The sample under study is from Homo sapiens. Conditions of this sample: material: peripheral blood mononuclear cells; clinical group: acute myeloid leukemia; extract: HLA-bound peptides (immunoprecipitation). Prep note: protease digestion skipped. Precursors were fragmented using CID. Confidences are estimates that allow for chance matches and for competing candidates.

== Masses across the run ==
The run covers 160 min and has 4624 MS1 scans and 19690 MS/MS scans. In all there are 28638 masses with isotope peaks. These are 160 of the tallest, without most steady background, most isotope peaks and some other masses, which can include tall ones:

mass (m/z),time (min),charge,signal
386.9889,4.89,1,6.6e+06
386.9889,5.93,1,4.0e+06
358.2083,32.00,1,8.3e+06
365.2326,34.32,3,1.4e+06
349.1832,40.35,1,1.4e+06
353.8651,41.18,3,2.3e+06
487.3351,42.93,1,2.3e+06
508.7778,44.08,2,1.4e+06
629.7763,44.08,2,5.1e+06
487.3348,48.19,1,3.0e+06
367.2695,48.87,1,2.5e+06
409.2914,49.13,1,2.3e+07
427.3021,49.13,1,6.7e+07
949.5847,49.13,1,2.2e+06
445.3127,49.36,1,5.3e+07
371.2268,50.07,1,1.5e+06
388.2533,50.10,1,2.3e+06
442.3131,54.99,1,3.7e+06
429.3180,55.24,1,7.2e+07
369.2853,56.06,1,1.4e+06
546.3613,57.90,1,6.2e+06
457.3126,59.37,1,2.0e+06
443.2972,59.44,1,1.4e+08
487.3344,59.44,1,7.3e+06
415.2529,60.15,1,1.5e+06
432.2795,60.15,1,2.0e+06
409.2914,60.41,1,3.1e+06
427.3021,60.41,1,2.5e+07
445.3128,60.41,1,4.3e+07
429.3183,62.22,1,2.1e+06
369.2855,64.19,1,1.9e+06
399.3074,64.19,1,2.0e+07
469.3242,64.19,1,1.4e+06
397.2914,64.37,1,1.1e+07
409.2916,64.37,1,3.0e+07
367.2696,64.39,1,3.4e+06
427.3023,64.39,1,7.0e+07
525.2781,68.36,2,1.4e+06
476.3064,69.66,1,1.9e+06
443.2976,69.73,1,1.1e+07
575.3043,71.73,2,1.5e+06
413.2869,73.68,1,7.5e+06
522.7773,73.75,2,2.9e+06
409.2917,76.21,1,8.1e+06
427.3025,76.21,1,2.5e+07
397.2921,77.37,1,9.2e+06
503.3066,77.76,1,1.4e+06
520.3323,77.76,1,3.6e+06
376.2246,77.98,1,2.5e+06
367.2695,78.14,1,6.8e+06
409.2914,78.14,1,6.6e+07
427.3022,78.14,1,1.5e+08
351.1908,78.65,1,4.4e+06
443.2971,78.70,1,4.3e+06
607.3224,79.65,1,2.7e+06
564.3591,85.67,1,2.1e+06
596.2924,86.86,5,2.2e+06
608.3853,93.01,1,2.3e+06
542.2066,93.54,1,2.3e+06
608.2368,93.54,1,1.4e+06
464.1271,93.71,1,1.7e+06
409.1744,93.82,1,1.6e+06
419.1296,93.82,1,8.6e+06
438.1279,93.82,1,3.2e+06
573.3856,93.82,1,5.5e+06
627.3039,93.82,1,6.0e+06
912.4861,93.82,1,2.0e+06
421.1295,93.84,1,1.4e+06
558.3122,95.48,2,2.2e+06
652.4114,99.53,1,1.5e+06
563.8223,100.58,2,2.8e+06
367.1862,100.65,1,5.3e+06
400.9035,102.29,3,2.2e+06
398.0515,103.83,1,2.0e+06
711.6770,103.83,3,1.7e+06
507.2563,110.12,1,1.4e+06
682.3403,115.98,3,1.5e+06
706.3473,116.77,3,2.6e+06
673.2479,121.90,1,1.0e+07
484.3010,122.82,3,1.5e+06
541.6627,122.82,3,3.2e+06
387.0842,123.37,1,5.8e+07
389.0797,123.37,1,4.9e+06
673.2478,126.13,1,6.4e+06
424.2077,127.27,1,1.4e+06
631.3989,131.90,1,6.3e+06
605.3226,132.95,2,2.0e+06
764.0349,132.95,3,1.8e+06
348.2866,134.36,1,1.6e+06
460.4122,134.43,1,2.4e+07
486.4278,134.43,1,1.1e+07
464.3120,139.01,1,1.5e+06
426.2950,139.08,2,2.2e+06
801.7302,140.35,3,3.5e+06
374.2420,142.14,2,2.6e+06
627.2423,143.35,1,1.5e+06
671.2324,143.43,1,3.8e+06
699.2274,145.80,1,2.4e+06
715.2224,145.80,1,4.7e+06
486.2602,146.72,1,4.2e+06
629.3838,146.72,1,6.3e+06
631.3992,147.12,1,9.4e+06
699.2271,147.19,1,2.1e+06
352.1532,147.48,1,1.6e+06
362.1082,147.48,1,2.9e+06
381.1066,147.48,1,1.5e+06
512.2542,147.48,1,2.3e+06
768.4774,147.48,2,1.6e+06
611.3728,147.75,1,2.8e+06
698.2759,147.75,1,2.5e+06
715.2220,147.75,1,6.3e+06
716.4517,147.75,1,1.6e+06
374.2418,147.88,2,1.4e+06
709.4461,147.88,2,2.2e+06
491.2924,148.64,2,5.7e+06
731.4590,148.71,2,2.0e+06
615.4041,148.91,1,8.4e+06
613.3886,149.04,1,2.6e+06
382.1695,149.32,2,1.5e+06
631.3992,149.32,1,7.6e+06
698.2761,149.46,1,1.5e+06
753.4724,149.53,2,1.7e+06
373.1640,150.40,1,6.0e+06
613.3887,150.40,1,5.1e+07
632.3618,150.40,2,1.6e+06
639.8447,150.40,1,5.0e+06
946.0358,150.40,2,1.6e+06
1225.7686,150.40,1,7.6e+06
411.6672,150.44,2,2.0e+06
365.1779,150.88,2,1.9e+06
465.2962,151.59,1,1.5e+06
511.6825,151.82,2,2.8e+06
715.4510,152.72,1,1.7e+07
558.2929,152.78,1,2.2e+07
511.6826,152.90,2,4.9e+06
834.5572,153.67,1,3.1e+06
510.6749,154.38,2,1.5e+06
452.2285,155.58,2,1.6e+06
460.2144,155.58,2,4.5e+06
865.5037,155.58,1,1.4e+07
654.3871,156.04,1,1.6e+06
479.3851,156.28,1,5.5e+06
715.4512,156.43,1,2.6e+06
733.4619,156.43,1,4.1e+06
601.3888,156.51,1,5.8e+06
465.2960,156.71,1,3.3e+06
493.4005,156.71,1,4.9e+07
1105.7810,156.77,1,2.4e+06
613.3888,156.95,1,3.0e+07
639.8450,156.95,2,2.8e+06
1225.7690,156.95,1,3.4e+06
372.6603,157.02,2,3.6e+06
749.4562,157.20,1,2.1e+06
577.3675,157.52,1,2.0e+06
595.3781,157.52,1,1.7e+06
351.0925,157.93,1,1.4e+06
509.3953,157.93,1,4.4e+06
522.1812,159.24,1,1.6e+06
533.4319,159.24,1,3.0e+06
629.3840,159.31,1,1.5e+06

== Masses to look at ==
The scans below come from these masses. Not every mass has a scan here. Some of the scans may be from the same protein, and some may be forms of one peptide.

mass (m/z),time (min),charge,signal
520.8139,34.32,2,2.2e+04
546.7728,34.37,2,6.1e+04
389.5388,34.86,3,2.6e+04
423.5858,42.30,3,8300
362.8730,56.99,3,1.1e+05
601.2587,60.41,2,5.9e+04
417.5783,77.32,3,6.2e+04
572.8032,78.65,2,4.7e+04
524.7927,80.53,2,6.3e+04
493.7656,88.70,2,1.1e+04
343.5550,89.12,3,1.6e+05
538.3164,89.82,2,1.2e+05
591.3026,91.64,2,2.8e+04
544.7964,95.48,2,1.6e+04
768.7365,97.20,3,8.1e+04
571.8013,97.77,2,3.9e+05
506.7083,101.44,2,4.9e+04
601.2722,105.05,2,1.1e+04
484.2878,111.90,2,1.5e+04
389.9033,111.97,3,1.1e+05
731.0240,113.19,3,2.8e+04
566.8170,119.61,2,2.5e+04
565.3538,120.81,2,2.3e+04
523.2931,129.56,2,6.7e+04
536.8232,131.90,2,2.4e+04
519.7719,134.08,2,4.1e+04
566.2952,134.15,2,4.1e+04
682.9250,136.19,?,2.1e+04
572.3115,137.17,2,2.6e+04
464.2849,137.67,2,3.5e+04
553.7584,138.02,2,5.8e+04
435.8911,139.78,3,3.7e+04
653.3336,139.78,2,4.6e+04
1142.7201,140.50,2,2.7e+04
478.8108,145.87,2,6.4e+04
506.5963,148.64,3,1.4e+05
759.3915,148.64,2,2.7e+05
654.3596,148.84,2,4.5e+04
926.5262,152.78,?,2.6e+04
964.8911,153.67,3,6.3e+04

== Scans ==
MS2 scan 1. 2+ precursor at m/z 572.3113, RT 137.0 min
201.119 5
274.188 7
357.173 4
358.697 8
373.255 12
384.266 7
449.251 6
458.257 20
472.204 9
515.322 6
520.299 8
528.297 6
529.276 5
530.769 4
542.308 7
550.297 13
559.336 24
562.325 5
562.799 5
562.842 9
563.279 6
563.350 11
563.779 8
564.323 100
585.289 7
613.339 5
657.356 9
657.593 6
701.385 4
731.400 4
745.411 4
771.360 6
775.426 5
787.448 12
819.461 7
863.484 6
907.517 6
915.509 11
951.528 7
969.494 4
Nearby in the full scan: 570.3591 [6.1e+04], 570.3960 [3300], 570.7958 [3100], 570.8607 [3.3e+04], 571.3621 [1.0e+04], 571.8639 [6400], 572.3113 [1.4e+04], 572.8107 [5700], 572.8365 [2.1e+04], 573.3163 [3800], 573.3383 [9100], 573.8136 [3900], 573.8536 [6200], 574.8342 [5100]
Suggested sequence: DIQDIWVVR 99%
Source protein: RNA-binding protein 45 (RBM45, Q8IUH3)
Fragment assignments:
274.19: y2
357.17: b3
373.26: y3
449.25: y7-H2O 2+
458.26: y7 2+
472.20: b4
542.31: y4-NH3
559.34: y4
585.29: b5
787.45: y6
915.51: y7

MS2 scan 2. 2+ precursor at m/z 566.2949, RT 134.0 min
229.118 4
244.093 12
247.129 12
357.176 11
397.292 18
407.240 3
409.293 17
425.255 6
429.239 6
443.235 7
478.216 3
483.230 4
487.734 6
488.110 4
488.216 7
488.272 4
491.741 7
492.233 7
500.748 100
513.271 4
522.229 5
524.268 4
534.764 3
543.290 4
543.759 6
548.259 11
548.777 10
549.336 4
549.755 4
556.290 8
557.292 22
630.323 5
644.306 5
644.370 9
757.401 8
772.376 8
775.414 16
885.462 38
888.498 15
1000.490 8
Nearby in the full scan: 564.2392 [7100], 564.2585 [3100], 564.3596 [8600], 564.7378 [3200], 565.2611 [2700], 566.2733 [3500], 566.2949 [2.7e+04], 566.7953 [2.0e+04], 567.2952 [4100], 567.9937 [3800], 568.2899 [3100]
Suggested sequence: DQLMRQLDL 99%
Source protein: Tumor necrosis factor receptor superfamily member 10A (TNFRSF10A, O00220)
Fragment assignments:
229.12: y2-H2O
244.09: b2
247.13: y2
357.18: b3
443.24: b7 2+
488.22: b4
488.27: y4
491.74: b8-H2O 2+
492.23: b8-NH3 2+
500.75: b8 2+
557.29: precursor-H2O 2+
644.37: y5
757.40: y6-H2O
772.38: b6
775.41: y6
885.46: b7
888.50: y7
1000.49: b8

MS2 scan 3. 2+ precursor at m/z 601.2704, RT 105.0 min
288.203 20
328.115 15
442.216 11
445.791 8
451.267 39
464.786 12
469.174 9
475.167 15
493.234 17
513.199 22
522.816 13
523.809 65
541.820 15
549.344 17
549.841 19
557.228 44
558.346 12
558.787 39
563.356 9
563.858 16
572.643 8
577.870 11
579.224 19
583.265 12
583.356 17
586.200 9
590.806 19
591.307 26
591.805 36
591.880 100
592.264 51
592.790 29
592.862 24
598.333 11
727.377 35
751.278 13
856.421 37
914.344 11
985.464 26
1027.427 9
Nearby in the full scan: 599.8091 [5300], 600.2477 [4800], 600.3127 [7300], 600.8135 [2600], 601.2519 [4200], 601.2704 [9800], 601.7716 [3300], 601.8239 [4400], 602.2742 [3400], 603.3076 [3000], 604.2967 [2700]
Suggested sequence: DTEEEFYLR 99%
Source protein: Beta-catenin-like protein 1 (CTNNBL1, Q8WYA6)
Fragment assignments:
288.20: y2
328.12: b3-H2O
451.27: y3
475.17: b4
493.23: y7 2+
586.20: b5-H2O
592.26: precursor-H2O 2+
598.33: y4
727.38: y5
751.28: b6
856.42: y6
914.34: b7
985.46: y7
1027.43: b8

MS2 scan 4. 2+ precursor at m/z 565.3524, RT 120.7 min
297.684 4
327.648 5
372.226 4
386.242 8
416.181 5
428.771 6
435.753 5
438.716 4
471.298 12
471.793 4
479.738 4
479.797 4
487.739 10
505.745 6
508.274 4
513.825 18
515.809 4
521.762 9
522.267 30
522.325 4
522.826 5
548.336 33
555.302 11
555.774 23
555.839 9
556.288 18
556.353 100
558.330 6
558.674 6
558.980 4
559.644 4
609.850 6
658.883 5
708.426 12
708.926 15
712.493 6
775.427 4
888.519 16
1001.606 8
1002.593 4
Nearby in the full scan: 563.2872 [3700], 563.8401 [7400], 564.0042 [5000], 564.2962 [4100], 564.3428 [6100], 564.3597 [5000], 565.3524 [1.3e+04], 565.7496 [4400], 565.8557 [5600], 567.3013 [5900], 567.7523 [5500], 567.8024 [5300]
Suggested sequence: KILVKTLEW 45%; else KLLVRLSDSV 30%; else another sequence or form 25%
Another sequence also explains some of the peaks.
Source protein: Glycerol-3-phosphate acyltransferase 3 (GPAT3, Q53EU6), if the peptide is right
Fragment assignments, assuming the first:
435.75: y7-H2O 2+
556.35: precursor-H2O 2+
775.43: y6
888.52: y7
1001.61: y8

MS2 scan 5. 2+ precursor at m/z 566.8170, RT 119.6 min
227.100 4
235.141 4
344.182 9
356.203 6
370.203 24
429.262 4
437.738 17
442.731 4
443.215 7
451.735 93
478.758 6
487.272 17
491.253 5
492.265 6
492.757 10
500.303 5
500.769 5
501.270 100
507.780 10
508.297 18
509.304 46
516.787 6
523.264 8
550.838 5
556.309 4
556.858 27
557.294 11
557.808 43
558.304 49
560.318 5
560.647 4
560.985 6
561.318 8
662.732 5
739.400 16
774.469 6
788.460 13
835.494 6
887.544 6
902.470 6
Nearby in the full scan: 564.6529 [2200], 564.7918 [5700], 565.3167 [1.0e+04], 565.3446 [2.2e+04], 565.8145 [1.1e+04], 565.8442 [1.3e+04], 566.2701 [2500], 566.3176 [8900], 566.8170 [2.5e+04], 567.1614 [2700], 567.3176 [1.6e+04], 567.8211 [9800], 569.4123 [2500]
Suggested sequence: QRIFGHYVL 90%
Source protein: Homeobox protein cut-like 1 (CUX1, P39880)
Fragment assignments:
370.20: b6 2+
442.73: b7-H2O 2+
451.74: b7 2+
492.27: b8-H2O 2+
492.76: b8-NH3 2+
501.27: b8 2+
557.81: precursor-H2O 2+
558.30: precursor-NH3 2+
739.40: b6
902.47: b7

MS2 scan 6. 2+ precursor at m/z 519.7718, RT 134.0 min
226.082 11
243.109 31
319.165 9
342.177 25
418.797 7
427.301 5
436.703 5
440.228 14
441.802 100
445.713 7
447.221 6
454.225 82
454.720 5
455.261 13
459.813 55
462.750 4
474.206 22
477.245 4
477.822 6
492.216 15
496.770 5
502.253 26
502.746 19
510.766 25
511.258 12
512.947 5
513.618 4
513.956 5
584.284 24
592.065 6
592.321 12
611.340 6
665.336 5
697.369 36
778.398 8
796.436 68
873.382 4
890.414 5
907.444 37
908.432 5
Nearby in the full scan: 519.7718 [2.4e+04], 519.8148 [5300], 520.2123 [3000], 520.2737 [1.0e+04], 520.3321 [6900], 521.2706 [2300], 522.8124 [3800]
Suggested sequence: NQVIHWEI 99%
Source protein: Elongator complex protein 2 (ELP2, Q6IA86)
Fragment assignments:
226.08: b2-NH3
243.11: b2
342.18: b3
445.71: b7-NH3 2+
447.22: y3
454.23: b7 2+
455.26: b4
462.75: y7 2+
510.77: precursor-H2O 2+
511.26: precursor-NH3 2+
584.28: y4
592.32: b5
697.37: y5
778.40: b6
796.44: y6
890.41: b7-NH3
907.44: b7

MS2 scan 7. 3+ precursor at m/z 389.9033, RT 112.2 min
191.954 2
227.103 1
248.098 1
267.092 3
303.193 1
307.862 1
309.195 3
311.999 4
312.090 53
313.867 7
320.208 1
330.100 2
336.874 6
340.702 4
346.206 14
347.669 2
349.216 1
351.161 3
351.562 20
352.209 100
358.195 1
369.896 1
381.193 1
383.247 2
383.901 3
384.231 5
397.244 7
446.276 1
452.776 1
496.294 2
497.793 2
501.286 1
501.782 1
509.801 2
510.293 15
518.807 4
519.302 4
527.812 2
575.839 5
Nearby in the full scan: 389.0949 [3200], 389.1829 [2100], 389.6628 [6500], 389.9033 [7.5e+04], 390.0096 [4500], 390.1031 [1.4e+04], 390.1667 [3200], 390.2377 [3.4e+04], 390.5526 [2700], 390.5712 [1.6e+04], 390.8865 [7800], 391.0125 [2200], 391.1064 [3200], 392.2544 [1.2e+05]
Suggested sequence: DRRLRIPEL 90%
Source protein: Piezo-type mechanosensitive ion channel component 1 (PIEZO1, Q92508)
Fragment assignments:
340.70: b5-NH3 2+
349.22: b5 2+
351.56: y8 3+
358.20: y3
383.90: precursor-H2O 3+
384.23: precursor-NH3 3+
397.24: b6-NH3 2+
509.80: b8-H2O 2+
510.29: b8-NH3 2+
518.81: b8 2+

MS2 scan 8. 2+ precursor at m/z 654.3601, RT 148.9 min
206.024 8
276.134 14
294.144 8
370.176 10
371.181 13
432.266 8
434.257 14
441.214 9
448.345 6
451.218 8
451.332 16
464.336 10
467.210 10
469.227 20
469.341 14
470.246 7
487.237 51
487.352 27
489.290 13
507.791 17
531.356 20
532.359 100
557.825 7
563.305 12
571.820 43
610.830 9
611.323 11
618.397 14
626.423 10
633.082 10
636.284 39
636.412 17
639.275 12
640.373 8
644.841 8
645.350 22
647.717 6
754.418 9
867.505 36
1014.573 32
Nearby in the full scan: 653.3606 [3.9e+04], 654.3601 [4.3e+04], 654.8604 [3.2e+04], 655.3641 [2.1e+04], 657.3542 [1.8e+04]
Suggested sequence: RVLEAANLFQF 99%
Source protein: Kelch-like protein 6 (KLHL6, Q8WZ60)
Fragment assignments:
276.13: y2-H2O
294.14: y2
434.26: b8 2+
441.21: y3
507.79: b9 2+
563.31: b10-NH3 2+
571.82: b10 2+
640.37: b6
645.35: precursor-H2O 2+
754.42: b7
867.51: b8
1014.57: b9

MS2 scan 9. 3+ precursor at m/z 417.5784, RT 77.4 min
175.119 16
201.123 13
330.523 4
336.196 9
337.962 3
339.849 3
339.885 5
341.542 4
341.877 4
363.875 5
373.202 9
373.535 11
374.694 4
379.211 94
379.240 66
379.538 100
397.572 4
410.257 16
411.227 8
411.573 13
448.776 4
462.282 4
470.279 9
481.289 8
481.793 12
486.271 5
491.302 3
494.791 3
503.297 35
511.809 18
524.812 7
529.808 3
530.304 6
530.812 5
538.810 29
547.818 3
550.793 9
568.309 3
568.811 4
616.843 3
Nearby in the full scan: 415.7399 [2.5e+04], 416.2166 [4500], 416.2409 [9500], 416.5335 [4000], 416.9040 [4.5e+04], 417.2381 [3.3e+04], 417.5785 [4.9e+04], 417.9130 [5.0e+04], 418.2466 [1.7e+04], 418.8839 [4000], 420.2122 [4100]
Suggested sequence: DLWVRIRHR 85%; else another sequence or form 15%
Source protein: Syntaxin-binding protein 3 (STXBP3, O00186)
Fragment assignments:
175.12: y1
201.12: a2
341.54: y7 3+
341.88: y7 3+ isotope
379.24: y8 3+
410.26: y6-NH3 2+
411.57: precursor-H2O 3+
470.28: b7 2+
503.30: y7-NH3 2+
511.81: y7 2+
529.81: b8-H2O 2+
530.30: b8-NH3 2+
538.81: b8 2+

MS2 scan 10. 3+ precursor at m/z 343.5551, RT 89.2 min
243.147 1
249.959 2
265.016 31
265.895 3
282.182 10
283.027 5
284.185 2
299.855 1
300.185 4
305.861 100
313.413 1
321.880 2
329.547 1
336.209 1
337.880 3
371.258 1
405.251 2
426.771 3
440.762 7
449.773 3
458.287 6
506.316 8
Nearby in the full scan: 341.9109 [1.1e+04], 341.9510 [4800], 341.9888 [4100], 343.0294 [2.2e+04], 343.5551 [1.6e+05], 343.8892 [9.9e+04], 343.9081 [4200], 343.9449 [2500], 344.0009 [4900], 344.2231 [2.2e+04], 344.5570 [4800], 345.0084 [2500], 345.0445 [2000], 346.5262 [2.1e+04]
Suggested sequence: MRLRRLAL 60%; else another sequence or form 40%
Source protein: Protein disulfide-isomerase A3 (PDIA3, P30101), if the peptide is right
Fragment assignments:
337.88: precursor-NH3 3+
371.26: y6 2+
405.25: b6-NH3 2+
440.76: b7-NH3 2+

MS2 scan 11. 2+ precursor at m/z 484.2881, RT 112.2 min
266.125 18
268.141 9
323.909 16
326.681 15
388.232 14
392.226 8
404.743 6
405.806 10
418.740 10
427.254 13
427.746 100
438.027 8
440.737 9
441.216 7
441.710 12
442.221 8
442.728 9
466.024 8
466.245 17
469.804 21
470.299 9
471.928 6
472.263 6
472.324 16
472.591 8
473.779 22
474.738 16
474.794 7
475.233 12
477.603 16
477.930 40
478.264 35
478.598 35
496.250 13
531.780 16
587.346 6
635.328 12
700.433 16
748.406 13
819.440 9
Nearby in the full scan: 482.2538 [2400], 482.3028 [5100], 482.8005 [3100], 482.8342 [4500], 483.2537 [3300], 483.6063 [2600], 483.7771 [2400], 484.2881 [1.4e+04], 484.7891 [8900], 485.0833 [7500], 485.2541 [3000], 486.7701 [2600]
Suggested sequence: [Gln->pyro-Glu]-QRIDRLAL 99%
Source protein: Nuclear mitotic apparatus protein 1 (NUMA1, Q14980)
Fragment assignments:
268.14: b2
326.68: b5 2+
418.74: b7 2+
472.32: y4
496.25: b4
587.35: y5
635.33: b5-NH3
700.43: y6
748.41: b6-NH3
819.44: b7-NH3

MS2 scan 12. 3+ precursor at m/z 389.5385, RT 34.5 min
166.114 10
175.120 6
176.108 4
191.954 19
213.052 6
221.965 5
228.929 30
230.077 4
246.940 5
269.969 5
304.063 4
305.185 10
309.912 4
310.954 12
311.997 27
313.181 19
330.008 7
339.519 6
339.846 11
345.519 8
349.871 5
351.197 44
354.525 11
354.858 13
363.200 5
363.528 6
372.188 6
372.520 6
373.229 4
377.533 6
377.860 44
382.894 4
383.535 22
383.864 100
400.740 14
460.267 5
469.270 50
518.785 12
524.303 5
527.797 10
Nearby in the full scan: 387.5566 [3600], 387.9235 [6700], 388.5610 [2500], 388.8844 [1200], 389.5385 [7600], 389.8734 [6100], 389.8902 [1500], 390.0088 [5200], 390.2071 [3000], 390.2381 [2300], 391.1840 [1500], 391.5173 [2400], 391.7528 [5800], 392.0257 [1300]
Suggested sequence: DNHNLIERR 99%
Source protein: Transcription factor E3 (TFE3, P19532) (or a close relative)
Fragment assignments:
166.11: y2 2+
175.12: y1
213.05: b2-NH3
230.08: b2
313.18: y7 3+
351.20: y8 3+
383.54: precursor-H2O 3+
383.86: precursor-NH3 3+
400.74: y6 2+
460.27: y3
469.27: y7 2+

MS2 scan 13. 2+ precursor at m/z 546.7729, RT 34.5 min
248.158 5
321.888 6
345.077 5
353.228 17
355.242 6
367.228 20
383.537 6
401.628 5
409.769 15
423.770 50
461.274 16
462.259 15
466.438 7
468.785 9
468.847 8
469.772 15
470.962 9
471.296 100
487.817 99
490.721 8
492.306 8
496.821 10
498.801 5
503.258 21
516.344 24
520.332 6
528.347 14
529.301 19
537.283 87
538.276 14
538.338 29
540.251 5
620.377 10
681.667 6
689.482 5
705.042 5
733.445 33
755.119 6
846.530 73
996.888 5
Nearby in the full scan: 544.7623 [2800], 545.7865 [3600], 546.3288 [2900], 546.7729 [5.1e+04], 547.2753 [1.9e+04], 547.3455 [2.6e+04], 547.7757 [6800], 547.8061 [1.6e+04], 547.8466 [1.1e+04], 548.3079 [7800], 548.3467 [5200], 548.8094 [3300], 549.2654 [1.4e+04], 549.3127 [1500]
Suggested sequence: unidentified

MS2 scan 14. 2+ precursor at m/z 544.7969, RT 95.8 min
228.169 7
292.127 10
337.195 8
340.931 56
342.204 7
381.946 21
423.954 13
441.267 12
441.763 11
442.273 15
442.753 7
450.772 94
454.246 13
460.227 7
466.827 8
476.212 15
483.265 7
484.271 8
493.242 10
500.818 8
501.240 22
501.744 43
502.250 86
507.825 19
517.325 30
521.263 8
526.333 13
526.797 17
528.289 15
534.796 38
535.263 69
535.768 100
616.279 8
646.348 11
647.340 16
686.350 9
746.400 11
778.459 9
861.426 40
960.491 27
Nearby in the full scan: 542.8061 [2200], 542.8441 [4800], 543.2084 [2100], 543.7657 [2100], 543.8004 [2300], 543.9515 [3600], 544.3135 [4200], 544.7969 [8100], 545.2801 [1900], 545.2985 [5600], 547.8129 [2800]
Suggested sequence: KVWKAPSSW 90%
Source protein: BRCA1-associated RING domain protein 1 (BARD1, Q99728)
Fragment assignments:
228.17: b2
292.13: y2
442.75: b8 2+
476.21: y4
861.43: y7
960.49: y8

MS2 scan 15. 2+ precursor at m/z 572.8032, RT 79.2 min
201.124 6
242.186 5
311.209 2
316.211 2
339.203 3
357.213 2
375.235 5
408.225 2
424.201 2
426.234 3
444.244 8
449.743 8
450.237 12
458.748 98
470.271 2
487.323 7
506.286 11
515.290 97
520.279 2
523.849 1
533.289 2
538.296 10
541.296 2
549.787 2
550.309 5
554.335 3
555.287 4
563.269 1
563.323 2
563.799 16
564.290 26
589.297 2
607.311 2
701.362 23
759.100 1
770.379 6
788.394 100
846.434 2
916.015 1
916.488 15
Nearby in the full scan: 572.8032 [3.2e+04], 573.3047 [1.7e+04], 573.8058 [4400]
Suggested sequence: DIKSYYTVR 99%
Source protein: Tyrosine-protein phosphatase non-receptor type 1 (PTPN1, P18031)
Fragment assignments:
201.12: a2
242.19: int(IK)
339.20: b3-H2O
357.21: b3
375.24: y3
426.23: b4-H2O
444.24: b4
449.74: y7-H2O 2+
450.24: y7-NH3 2+
458.75: y7 2+
506.29: y8-H2O 2+
515.29: y8 2+
538.30: y4
563.80: precursor-H2O 2+
564.29: precursor-NH3 2+
589.30: b5-H2O
607.31: b5
701.36: y5
770.38: b6
788.39: y6
916.49: y7

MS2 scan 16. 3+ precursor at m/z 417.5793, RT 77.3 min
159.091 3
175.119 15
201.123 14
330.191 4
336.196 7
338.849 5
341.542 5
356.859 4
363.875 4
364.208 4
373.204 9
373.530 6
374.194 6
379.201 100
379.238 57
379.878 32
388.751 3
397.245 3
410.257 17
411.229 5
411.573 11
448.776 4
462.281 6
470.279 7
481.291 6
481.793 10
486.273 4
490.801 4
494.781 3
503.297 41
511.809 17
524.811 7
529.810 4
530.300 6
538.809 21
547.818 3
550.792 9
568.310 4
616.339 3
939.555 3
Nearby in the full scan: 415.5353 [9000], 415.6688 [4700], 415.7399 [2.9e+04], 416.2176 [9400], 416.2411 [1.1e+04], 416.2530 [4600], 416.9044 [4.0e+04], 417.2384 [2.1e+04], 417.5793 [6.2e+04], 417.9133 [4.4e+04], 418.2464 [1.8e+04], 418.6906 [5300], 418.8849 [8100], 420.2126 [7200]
The same precursor as scan 9 and at about the same time. Recurring here: that scan's b7 2+, b8 2+, y1, y7 2+, y7 3+ and y8 3+.
Suggested sequence: DLWVRIRHR 90%
Source protein: Syntaxin-binding protein 3 (STXBP3, O00186)
Fragment assignments:
159.09: immonium W
175.12: y1
201.12: a2
341.54: y7 3+
379.24: y8 3+
410.26: y6-NH3 2+
411.57: precursor-H2O 3+
470.28: b7 2+
503.30: y7-NH3 2+
511.81: y7 2+
530.30: b8-NH3 2+
538.81: b8 2+
939.56: b7

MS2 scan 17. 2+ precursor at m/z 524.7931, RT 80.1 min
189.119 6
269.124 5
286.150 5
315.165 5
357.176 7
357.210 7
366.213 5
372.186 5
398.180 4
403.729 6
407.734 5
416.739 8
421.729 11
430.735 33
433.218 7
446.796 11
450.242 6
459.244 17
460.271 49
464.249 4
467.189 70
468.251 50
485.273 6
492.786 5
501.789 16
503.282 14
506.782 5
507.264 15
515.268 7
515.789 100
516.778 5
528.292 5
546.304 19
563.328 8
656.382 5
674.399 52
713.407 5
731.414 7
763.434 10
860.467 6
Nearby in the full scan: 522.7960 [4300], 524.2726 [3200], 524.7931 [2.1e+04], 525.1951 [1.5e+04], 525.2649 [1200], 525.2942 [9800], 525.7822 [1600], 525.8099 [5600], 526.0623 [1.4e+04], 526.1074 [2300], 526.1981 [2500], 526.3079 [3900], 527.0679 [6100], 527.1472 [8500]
Suggested sequence: ERFLKGEGL 99%
Source protein: Beta-catenin-like protein 1 (CTNNBL1, Q8WYA6)
Fragment assignments:
269.12: b2-NH3
286.15: b2
315.17: int(KGE)
357.18: y4-H2O
357.21: b6-H2O 2+
366.21: b6 2+
372.19: int(KGEG)
421.73: b7-H2O 2+
430.74: b7 2+
433.22: b3
450.24: b8-H2O 2+
459.24: b8 2+
460.27: y8 2+
485.27: y5-H2O
503.28: y5
515.79: precursor-H2O 2+
528.29: b4-H2O
546.30: b4
656.38: b5-H2O
674.40: b5
713.41: b6-H2O
731.41: b6
763.43: y7
860.47: b7

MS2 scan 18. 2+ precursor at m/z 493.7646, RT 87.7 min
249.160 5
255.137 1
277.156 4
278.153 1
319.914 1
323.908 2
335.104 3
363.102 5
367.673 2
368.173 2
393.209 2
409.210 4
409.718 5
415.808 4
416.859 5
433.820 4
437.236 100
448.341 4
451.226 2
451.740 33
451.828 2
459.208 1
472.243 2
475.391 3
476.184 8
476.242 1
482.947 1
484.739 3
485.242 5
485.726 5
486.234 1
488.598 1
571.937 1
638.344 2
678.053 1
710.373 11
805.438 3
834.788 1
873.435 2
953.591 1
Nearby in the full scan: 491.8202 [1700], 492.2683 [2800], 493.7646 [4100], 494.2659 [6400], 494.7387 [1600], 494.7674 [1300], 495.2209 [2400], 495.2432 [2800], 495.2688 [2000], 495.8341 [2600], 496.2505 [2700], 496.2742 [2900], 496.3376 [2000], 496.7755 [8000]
Suggested sequence: IYDSVKVY 40%; else another sequence or form 60%
Source protein: Solute carrier family 25 member 3 (SLC25A3, Q00325), if the peptide is right
Fragment assignments:
249.16: a2
277.16: b2
485.24: precursor-NH3 2+
710.37: y6
805.44: b7
873.44: y7

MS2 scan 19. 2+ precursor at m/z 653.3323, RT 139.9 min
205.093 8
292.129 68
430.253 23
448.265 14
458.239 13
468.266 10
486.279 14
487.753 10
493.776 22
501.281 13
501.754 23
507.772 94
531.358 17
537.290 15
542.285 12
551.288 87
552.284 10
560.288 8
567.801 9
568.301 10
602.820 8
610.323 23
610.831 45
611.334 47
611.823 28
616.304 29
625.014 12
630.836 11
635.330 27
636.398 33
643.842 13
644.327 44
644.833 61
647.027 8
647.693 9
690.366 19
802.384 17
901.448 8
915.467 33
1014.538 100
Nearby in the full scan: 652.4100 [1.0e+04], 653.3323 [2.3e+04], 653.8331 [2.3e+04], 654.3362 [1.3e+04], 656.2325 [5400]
Suggested sequence: KTRDDWLVSW 99%
Source protein: DNA-dependent protein kinase catalytic subunit (PRKDC, P78527)
Fragment assignments:
292.13: y2
458.24: b7 2+
501.28: b4
507.77: b8 2+
542.29: b9-H2O 2+
551.29: b9 2+
616.30: b5
644.33: precursor-H2O 2+
644.83: precursor-H2O 2+ isotope
690.37: y5
802.38: b6
915.47: b7
1014.54: b8

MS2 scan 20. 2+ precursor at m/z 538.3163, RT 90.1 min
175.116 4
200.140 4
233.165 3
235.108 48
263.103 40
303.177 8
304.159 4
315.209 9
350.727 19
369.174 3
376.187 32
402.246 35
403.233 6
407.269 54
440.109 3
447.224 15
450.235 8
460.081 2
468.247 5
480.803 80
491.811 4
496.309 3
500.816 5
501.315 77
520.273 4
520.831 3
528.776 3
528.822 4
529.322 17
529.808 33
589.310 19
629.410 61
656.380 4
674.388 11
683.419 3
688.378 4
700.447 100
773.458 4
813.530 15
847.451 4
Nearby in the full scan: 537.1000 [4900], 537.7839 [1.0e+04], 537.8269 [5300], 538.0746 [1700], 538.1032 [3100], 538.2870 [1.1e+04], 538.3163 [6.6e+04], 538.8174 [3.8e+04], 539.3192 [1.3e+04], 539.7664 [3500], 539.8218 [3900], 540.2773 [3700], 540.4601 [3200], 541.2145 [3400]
Suggested sequence: DFIAKVVQR 99%
Source protein: Mediator of RNA polymerase II transcription subunit 1 (MED1, Q15648)
Fragment assignments:
200.14: int(AK)
235.11: a2
263.10: b2
303.18: y2
315.21: y5 2+
350.73: y6 2+
376.19: b3
402.25: y3
407.27: y7 2+
447.22: b4
480.80: y8 2+
501.32: y4
529.81: precursor-NH3 2+
629.41: y5
656.38: b6-H2O
674.39: b6
683.42: y6-NH3
700.45: y6
773.46: b7
813.53: y7

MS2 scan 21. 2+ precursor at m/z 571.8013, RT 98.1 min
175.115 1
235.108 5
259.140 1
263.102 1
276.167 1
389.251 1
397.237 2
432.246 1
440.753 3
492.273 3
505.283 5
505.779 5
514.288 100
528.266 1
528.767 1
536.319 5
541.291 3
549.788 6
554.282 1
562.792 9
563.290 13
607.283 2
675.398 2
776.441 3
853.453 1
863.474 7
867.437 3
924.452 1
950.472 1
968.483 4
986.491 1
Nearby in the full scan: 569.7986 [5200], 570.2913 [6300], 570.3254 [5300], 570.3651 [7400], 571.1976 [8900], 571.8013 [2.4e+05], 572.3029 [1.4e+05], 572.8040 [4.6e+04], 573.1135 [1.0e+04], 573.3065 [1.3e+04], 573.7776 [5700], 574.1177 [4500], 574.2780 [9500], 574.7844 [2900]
Suggested sequence: DFSTRFITR 99%
Source protein: WD repeat-containing protein 18 (WDR18, Q9BV38)
Fragment assignments:
235.11: a2
259.14: y2-NH3
263.10: b2
276.17: y2
389.25: y3
397.24: y6 2+
440.75: y7 2+
505.28: y8-H2O 2+
505.78: y8-NH3 2+
514.29: y8 2+
536.32: y4
562.79: precursor-H2O 2+
563.29: precursor-NH3 2+
607.28: b5
675.40: y5-NH3
776.44: y6-NH3
863.47: y7-NH3
867.44: b7
950.47: b8-H2O
968.48: b8

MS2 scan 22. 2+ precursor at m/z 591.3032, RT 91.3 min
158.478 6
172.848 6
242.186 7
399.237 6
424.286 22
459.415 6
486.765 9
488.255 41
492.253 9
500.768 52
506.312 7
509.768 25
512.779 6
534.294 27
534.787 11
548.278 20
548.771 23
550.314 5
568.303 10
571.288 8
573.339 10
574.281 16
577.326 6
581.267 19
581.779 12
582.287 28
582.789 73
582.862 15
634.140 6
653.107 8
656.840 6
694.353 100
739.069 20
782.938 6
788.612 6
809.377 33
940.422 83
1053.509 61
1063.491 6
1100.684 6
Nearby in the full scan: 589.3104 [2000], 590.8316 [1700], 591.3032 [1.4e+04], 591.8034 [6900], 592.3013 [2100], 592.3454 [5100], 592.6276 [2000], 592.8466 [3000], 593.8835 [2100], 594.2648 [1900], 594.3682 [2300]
Suggested sequence: KLMDLRNEY 99%
Source protein: E3 ubiquitin-protein ligase RNF14 (RNF14, Q9UBS8)
Fragment assignments:
242.19: b2
488.26: b4
492.25: b8-NH3 2+
500.77: b8 2+
581.27: y4
582.79: precursor-NH3 2+
694.35: y5
809.38: y6
940.42: y7
1053.51: y8

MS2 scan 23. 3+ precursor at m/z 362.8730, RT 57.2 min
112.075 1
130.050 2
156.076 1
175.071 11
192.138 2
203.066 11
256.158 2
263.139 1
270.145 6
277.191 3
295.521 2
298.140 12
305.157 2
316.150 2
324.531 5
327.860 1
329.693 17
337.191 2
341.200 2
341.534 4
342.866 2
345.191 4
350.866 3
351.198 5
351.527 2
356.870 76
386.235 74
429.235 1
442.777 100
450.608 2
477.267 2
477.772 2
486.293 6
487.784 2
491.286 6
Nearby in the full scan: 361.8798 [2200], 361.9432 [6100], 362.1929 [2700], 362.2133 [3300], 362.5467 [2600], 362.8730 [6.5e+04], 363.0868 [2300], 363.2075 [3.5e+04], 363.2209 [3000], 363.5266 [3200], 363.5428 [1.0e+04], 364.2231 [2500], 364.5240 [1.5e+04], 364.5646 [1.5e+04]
Suggested sequence: DSLLFAHKR 99%
Source protein: DNA-dependent protein kinase catalytic subunit (PRKDC, P78527)
Fragment assignments:
175.07: a2
203.07: b2
256.16: y4 2+
295.52: y7 3+
298.14: b3-H2O
316.15: b3
324.53: y8 3+
329.69: y5 2+
356.87: precursor-H2O 3+
386.24: y6 2+
429.24: b4
442.78: y7 2+
486.29: y8 2+

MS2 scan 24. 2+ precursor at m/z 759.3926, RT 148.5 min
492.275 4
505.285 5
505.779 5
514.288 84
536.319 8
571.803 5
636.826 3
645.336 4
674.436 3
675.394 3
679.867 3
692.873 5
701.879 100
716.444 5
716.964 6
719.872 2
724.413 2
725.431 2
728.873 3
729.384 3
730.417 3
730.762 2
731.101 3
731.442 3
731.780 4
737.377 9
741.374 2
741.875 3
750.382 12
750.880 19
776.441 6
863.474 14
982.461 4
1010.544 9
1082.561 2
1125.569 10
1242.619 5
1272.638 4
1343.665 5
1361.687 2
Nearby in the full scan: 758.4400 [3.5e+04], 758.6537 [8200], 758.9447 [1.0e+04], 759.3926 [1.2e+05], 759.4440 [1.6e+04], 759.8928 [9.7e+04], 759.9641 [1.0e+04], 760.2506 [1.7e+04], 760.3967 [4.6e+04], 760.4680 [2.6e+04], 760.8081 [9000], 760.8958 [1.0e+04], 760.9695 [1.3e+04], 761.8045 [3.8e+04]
Against scan 21, the neutral mass is about 375.18 Da heavier. Recurring here: scan 21's y4 and y8 2+. Moved by the same mass: scan 21's b5 to 982.46 (b8 here), b7 to 1242.62 (b10 here), b8 to 1343.67 (b11 here).
Suggested sequence: DLFDFSTRFITR 99%
Source protein: WD repeat-containing protein 18 (WDR18, Q9BV38)
Fragment assignments:
505.29: y8-H2O 2+
505.78: y8-NH3 2+
514.29: y8 2+
536.32: y4
571.80: y9 2+
636.83: y10-NH3 2+
645.34: y10 2+
675.39: y5-NH3
692.87: y11-H2O 2+
701.88: y11 2+
750.38: precursor-H2O 2+
750.88: precursor-NH3 2+
776.44: y6-NH3
863.47: y7-NH3
982.46: b8
1010.54: y8-NH3
1125.57: y9-NH3
1242.62: b10
1272.64: y10-NH3
1343.67: b11

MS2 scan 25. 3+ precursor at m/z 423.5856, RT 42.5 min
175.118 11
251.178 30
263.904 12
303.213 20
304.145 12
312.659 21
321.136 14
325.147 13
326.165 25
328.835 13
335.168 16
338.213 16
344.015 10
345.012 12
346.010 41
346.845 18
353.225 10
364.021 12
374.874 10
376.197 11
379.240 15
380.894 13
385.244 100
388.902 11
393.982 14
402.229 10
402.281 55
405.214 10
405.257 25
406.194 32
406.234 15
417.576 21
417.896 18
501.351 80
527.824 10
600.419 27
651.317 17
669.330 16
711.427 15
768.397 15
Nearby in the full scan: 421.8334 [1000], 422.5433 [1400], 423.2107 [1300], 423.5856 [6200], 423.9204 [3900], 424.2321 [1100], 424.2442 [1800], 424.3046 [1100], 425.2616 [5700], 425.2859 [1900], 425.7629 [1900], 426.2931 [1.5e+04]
Suggested sequence: DVRNPSVVVKR 99%
Source protein: Collagen alpha-3(VI) chain (COL6A3, P12111)
Fragment assignments:
175.12: y1
251.18: y4 2+
303.21: y2
326.17: b6-H2O 2+
335.17: b6 2+
385.24: y10 3+
402.28: y3
501.35: y4
527.82: y9 2+
600.42: y5
651.32: b6-H2O
669.33: b6
768.40: b7

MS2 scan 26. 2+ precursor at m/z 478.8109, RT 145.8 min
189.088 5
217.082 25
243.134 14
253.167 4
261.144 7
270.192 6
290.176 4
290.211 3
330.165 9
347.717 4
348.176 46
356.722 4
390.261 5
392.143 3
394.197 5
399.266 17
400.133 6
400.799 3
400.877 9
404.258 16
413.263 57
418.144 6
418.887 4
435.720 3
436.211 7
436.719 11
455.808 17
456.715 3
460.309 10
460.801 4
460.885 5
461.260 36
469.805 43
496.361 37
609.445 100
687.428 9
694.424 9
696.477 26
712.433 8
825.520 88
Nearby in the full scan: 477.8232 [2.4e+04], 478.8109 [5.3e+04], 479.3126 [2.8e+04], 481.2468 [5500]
Suggested sequence: LRLIISEL 99%
Source protein: Proteasome activator complex subunit 3 (PSME3, P61289)
Fragment assignments:
189.09: int(SE-CO)
217.08: int(SE)
243.13: y2-H2O
253.17: b2-NH3
261.14: y2
270.19: b2
330.17: y3-H2O
348.18: y3
404.26: b7-H2O 2+
413.26: b7 2+
461.26: y4
469.81: precursor-H2O 2+
496.36: b4
609.45: b5
687.43: y6
696.48: b6
825.52: b7

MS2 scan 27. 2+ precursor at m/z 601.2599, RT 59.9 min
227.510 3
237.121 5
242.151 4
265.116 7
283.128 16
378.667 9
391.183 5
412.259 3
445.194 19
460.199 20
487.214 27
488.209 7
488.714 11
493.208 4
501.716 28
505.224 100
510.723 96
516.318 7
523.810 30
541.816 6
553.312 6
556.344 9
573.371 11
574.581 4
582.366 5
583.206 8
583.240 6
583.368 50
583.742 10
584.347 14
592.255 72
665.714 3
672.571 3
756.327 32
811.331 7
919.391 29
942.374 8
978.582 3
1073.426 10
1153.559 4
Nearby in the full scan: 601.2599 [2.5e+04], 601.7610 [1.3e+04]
Suggested sequence: KMMNGGHYTY 99%
Source protein: Parkinson disease protein 7 (PARK7, Q99497)
Fragment assignments:
265.12: y2-H2O
283.13: y2
378.67: b7 2+
391.18: b3
460.20: b8 2+
487.21: b4-H2O
501.72: b9-H2O 2+
505.22: b4
510.72: b9 2+
592.26: precursor-H2O 2+
756.33: b7
811.33: y7
919.39: b8
942.37: y8
1073.43: y9

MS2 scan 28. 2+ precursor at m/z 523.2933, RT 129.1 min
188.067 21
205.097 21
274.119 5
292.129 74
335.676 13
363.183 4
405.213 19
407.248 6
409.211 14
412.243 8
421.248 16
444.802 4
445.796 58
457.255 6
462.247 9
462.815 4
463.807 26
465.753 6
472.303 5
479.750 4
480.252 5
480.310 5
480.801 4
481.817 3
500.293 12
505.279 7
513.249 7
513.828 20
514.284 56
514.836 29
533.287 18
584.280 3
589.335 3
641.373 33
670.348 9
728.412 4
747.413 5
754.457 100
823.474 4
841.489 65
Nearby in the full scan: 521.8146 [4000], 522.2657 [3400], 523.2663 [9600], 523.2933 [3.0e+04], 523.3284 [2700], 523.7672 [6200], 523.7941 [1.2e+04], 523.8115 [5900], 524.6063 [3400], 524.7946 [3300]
Suggested sequence: ATRGAALLSW 90%
Source protein: Nuclear mitotic apparatus protein 1 (NUMA1, Q14980)
Fragment assignments:
205.10: y1
274.12: y2-H2O
292.13: y2
405.21: y3
412.24: b9-H2O 2+
421.25: b9 2+
457.26: b5
514.28: precursor-H2O 2+
589.34: y5
641.37: b7
754.46: b8
823.47: b9-H2O
841.49: b9

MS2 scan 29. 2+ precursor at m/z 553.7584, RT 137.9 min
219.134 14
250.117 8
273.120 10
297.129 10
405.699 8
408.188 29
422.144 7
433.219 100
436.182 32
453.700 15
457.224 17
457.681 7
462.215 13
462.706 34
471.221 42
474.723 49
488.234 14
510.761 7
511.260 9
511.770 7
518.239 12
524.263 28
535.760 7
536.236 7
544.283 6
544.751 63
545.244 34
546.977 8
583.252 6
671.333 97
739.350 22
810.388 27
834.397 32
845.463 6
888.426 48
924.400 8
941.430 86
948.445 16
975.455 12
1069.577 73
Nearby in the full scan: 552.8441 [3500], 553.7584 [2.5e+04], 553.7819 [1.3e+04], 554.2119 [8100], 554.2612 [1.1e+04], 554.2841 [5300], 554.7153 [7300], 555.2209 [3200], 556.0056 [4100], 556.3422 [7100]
Suggested sequence: ASNYFRAMF 99%
Source protein: Kelch-like protein 6 (KLHL6, Q8WZ60)
Fragment assignments:
273.12: b3
297.13: y2
405.70: b7 2+
408.19: a4
436.18: b4
462.22: b8-H2O 2+
462.71: b8-NH3 2+
471.22: b8 2+
474.72: y7 2+
518.24: y8 2+
524.26: y4
544.75: precursor-H2O 2+
545.24: precursor-NH3 2+
583.25: b5
671.33: y5
739.35: b6
810.39: b7
834.40: y6
924.40: b8-NH3
941.43: b8
948.45: y7

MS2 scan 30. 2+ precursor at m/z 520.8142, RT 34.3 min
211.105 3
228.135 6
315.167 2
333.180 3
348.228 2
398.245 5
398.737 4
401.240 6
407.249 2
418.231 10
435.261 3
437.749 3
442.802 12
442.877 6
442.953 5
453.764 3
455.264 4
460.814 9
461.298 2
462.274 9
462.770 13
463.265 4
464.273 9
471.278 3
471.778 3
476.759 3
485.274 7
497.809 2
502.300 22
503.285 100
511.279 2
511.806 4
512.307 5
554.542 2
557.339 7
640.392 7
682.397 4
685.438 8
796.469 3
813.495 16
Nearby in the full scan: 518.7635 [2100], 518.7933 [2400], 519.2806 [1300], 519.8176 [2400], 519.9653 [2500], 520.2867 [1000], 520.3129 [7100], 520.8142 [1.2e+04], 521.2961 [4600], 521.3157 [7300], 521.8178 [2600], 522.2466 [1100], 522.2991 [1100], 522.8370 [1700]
Suggested sequence: VQQKRPTAL 99%
Source protein: 1-phosphatidylinositol 3-phosphate 5-kinase (PIKFYVE, Q9Y2I7)
Fragment assignments:
211.11: b2-NH3
228.14: b2
398.25: y7-H2O 2+
398.74: y7-NH3 2+
401.24: y4
407.25: y7 2+
455.26: b8 2+
462.27: y8-H2O 2+
462.77: y8-NH3 2+
471.28: y8 2+
511.81: precursor-H2O 2+
512.31: precursor-NH3 2+
557.34: y5
640.39: b5
685.44: y6
796.47: y7-NH3
813.50: y7

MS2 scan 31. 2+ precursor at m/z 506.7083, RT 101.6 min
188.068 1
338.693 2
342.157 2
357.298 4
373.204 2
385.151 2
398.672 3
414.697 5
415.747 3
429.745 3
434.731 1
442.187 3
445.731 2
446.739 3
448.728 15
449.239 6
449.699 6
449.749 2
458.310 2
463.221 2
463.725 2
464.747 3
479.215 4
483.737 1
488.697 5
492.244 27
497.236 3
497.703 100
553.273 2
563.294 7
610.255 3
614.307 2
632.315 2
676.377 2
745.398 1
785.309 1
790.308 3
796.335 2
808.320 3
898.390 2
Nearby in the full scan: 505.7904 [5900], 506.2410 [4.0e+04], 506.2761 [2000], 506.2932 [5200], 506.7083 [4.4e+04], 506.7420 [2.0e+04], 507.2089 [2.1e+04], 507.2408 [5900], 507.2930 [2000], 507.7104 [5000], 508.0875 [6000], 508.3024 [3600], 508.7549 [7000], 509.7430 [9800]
Suggested sequence: ESWMHHW 90%
Fragment assignments:
342.16: y2
385.15: b3-H2O
398.67: y5 2+
442.19: y6 2+
479.22: y3
497.70: precursor-H2O 2+
610.26: y4
790.31: b6-H2O
796.34: y5
808.32: b6

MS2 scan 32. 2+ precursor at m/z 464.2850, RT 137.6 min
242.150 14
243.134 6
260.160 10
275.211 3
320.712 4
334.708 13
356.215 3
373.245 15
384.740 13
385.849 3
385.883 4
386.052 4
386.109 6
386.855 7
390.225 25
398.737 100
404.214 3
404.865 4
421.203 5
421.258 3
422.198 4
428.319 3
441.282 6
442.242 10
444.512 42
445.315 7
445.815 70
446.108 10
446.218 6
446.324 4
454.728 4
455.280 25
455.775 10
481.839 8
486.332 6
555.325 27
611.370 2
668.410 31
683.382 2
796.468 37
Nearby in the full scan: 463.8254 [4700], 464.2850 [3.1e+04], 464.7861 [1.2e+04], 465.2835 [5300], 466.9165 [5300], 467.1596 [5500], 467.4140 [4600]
Suggested sequence: DRGLILQL 98%
Source protein: Interferon regulatory factor 5 (IRF5, Q13568)
Fragment assignments:
242.15: y2-H2O
243.13: y2-NH3
260.16: y2
334.71: b6 2+
356.22: y3-NH3
373.25: y3
390.23: b7-NH3 2+
398.74: b7 2+
442.24: b4
455.28: precursor-H2O 2+
455.78: precursor-NH3 2+
486.33: y4
555.33: b5
668.41: b6
796.47: b7

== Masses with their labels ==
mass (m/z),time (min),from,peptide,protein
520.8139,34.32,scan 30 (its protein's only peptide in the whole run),VQQKRPTAL,PIKFYVE (rests on one peptide)
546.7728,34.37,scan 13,unknown,-
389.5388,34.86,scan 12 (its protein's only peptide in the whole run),DNHNLIERR,TFE3 (or a close relative) (rests on one peptide)
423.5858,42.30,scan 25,DVRNPSVVVKR,COL6A3
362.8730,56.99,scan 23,DSLLFAHKR,PRKDC
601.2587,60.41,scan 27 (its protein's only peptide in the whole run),KMMNGGHYTY,PARK7 (rests on one peptide)
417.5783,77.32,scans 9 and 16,DLWVRIRHR,STXBP3
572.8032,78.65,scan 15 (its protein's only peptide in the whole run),DIKSYYTVR,PTPN1 (rests on one peptide)
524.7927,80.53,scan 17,ERFLKGEGL,CTNNBL1
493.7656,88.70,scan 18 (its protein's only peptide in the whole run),IYDSVKVY (only a guess),"SLC25A3, if the peptide is right (rests on one peptide)"
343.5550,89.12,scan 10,MRLRRLAL (uncertain),"PDIA3, if the peptide is right"
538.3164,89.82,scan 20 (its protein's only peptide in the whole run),DFIAKVVQR,MED1 (rests on one peptide)
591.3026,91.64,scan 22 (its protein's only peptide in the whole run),KLMDLRNEY,RNF14 (rests on one peptide)
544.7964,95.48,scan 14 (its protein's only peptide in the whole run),KVWKAPSSW,BARD1 (rests on one peptide)
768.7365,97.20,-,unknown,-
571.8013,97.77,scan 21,DFSTRFITR,WDR18
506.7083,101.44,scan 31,ESWMHHW,-
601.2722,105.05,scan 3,DTEEEFYLR,CTNNBL1
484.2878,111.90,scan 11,[Gln->pyro-Glu]-QRIDRLAL,NUMA1
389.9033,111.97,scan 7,DRRLRIPEL,PIEZO1
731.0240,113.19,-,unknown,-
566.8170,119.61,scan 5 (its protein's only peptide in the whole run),QRIFGHYVL,CUX1 (rests on one peptide)
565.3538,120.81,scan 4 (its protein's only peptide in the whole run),KILVKTLEW (only a guess),"GPAT3, if the peptide is right (rests on one peptide)"
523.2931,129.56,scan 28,ATRGAALLSW,NUMA1
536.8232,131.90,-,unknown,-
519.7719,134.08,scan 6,NQVIHWEI,ELP2
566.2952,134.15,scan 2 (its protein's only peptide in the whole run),DQLMRQLDL,TNFRSF10A (rests on one peptide)
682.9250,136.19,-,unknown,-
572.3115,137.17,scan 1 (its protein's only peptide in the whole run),DIQDIWVVR,RBM45 (rests on one peptide)
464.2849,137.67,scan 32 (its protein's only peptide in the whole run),DRGLILQL,IRF5 (rests on one peptide)
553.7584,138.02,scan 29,ASNYFRAMF,KLHL6
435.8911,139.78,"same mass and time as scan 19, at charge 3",KTRDDWLVSW,PRKDC
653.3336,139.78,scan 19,KTRDDWLVSW,PRKDC
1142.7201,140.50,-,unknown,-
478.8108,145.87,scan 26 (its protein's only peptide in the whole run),LRLIISEL,PSME3 (rests on one peptide)
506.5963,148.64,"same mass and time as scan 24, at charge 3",DLFDFSTRFITR,WDR18
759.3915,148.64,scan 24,DLFDFSTRFITR,WDR18
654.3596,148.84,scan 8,RVLEAANLFQF,KLHL6
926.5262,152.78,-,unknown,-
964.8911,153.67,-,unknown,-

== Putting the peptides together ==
- Scans 3 and 17: 2 peptides of Beta-catenin-like protein 1 (CTNNBL1, Q8WYA6). These scans cover residues 328-336 and 476-484 of its 563 residues.
- Scans 8 and 29: 2 peptides of Kelch-like protein 6 (KLHL6, Q8WZ60). These scans cover residues 93-101 and 144-154 of its 621 residues.
- Scans 11 and 28: 2 peptides of Nuclear mitotic apparatus protein 1 (NUMA1, Q14980). These scans cover residues 5-14 and 256-263 of its 2115 residues.
- Scans 19 and 23: 2 peptides of DNA-dependent protein kinase catalytic subunit (PRKDC, P78527). These scans cover residues 2676-2684 and 3267-3276 of its 4128 residues.
- Scans 21 and 24: 2 peptides of WD repeat-containing protein 18 (WDR18, Q9BV38). These scans cover residues 418-429 of its 432 residues.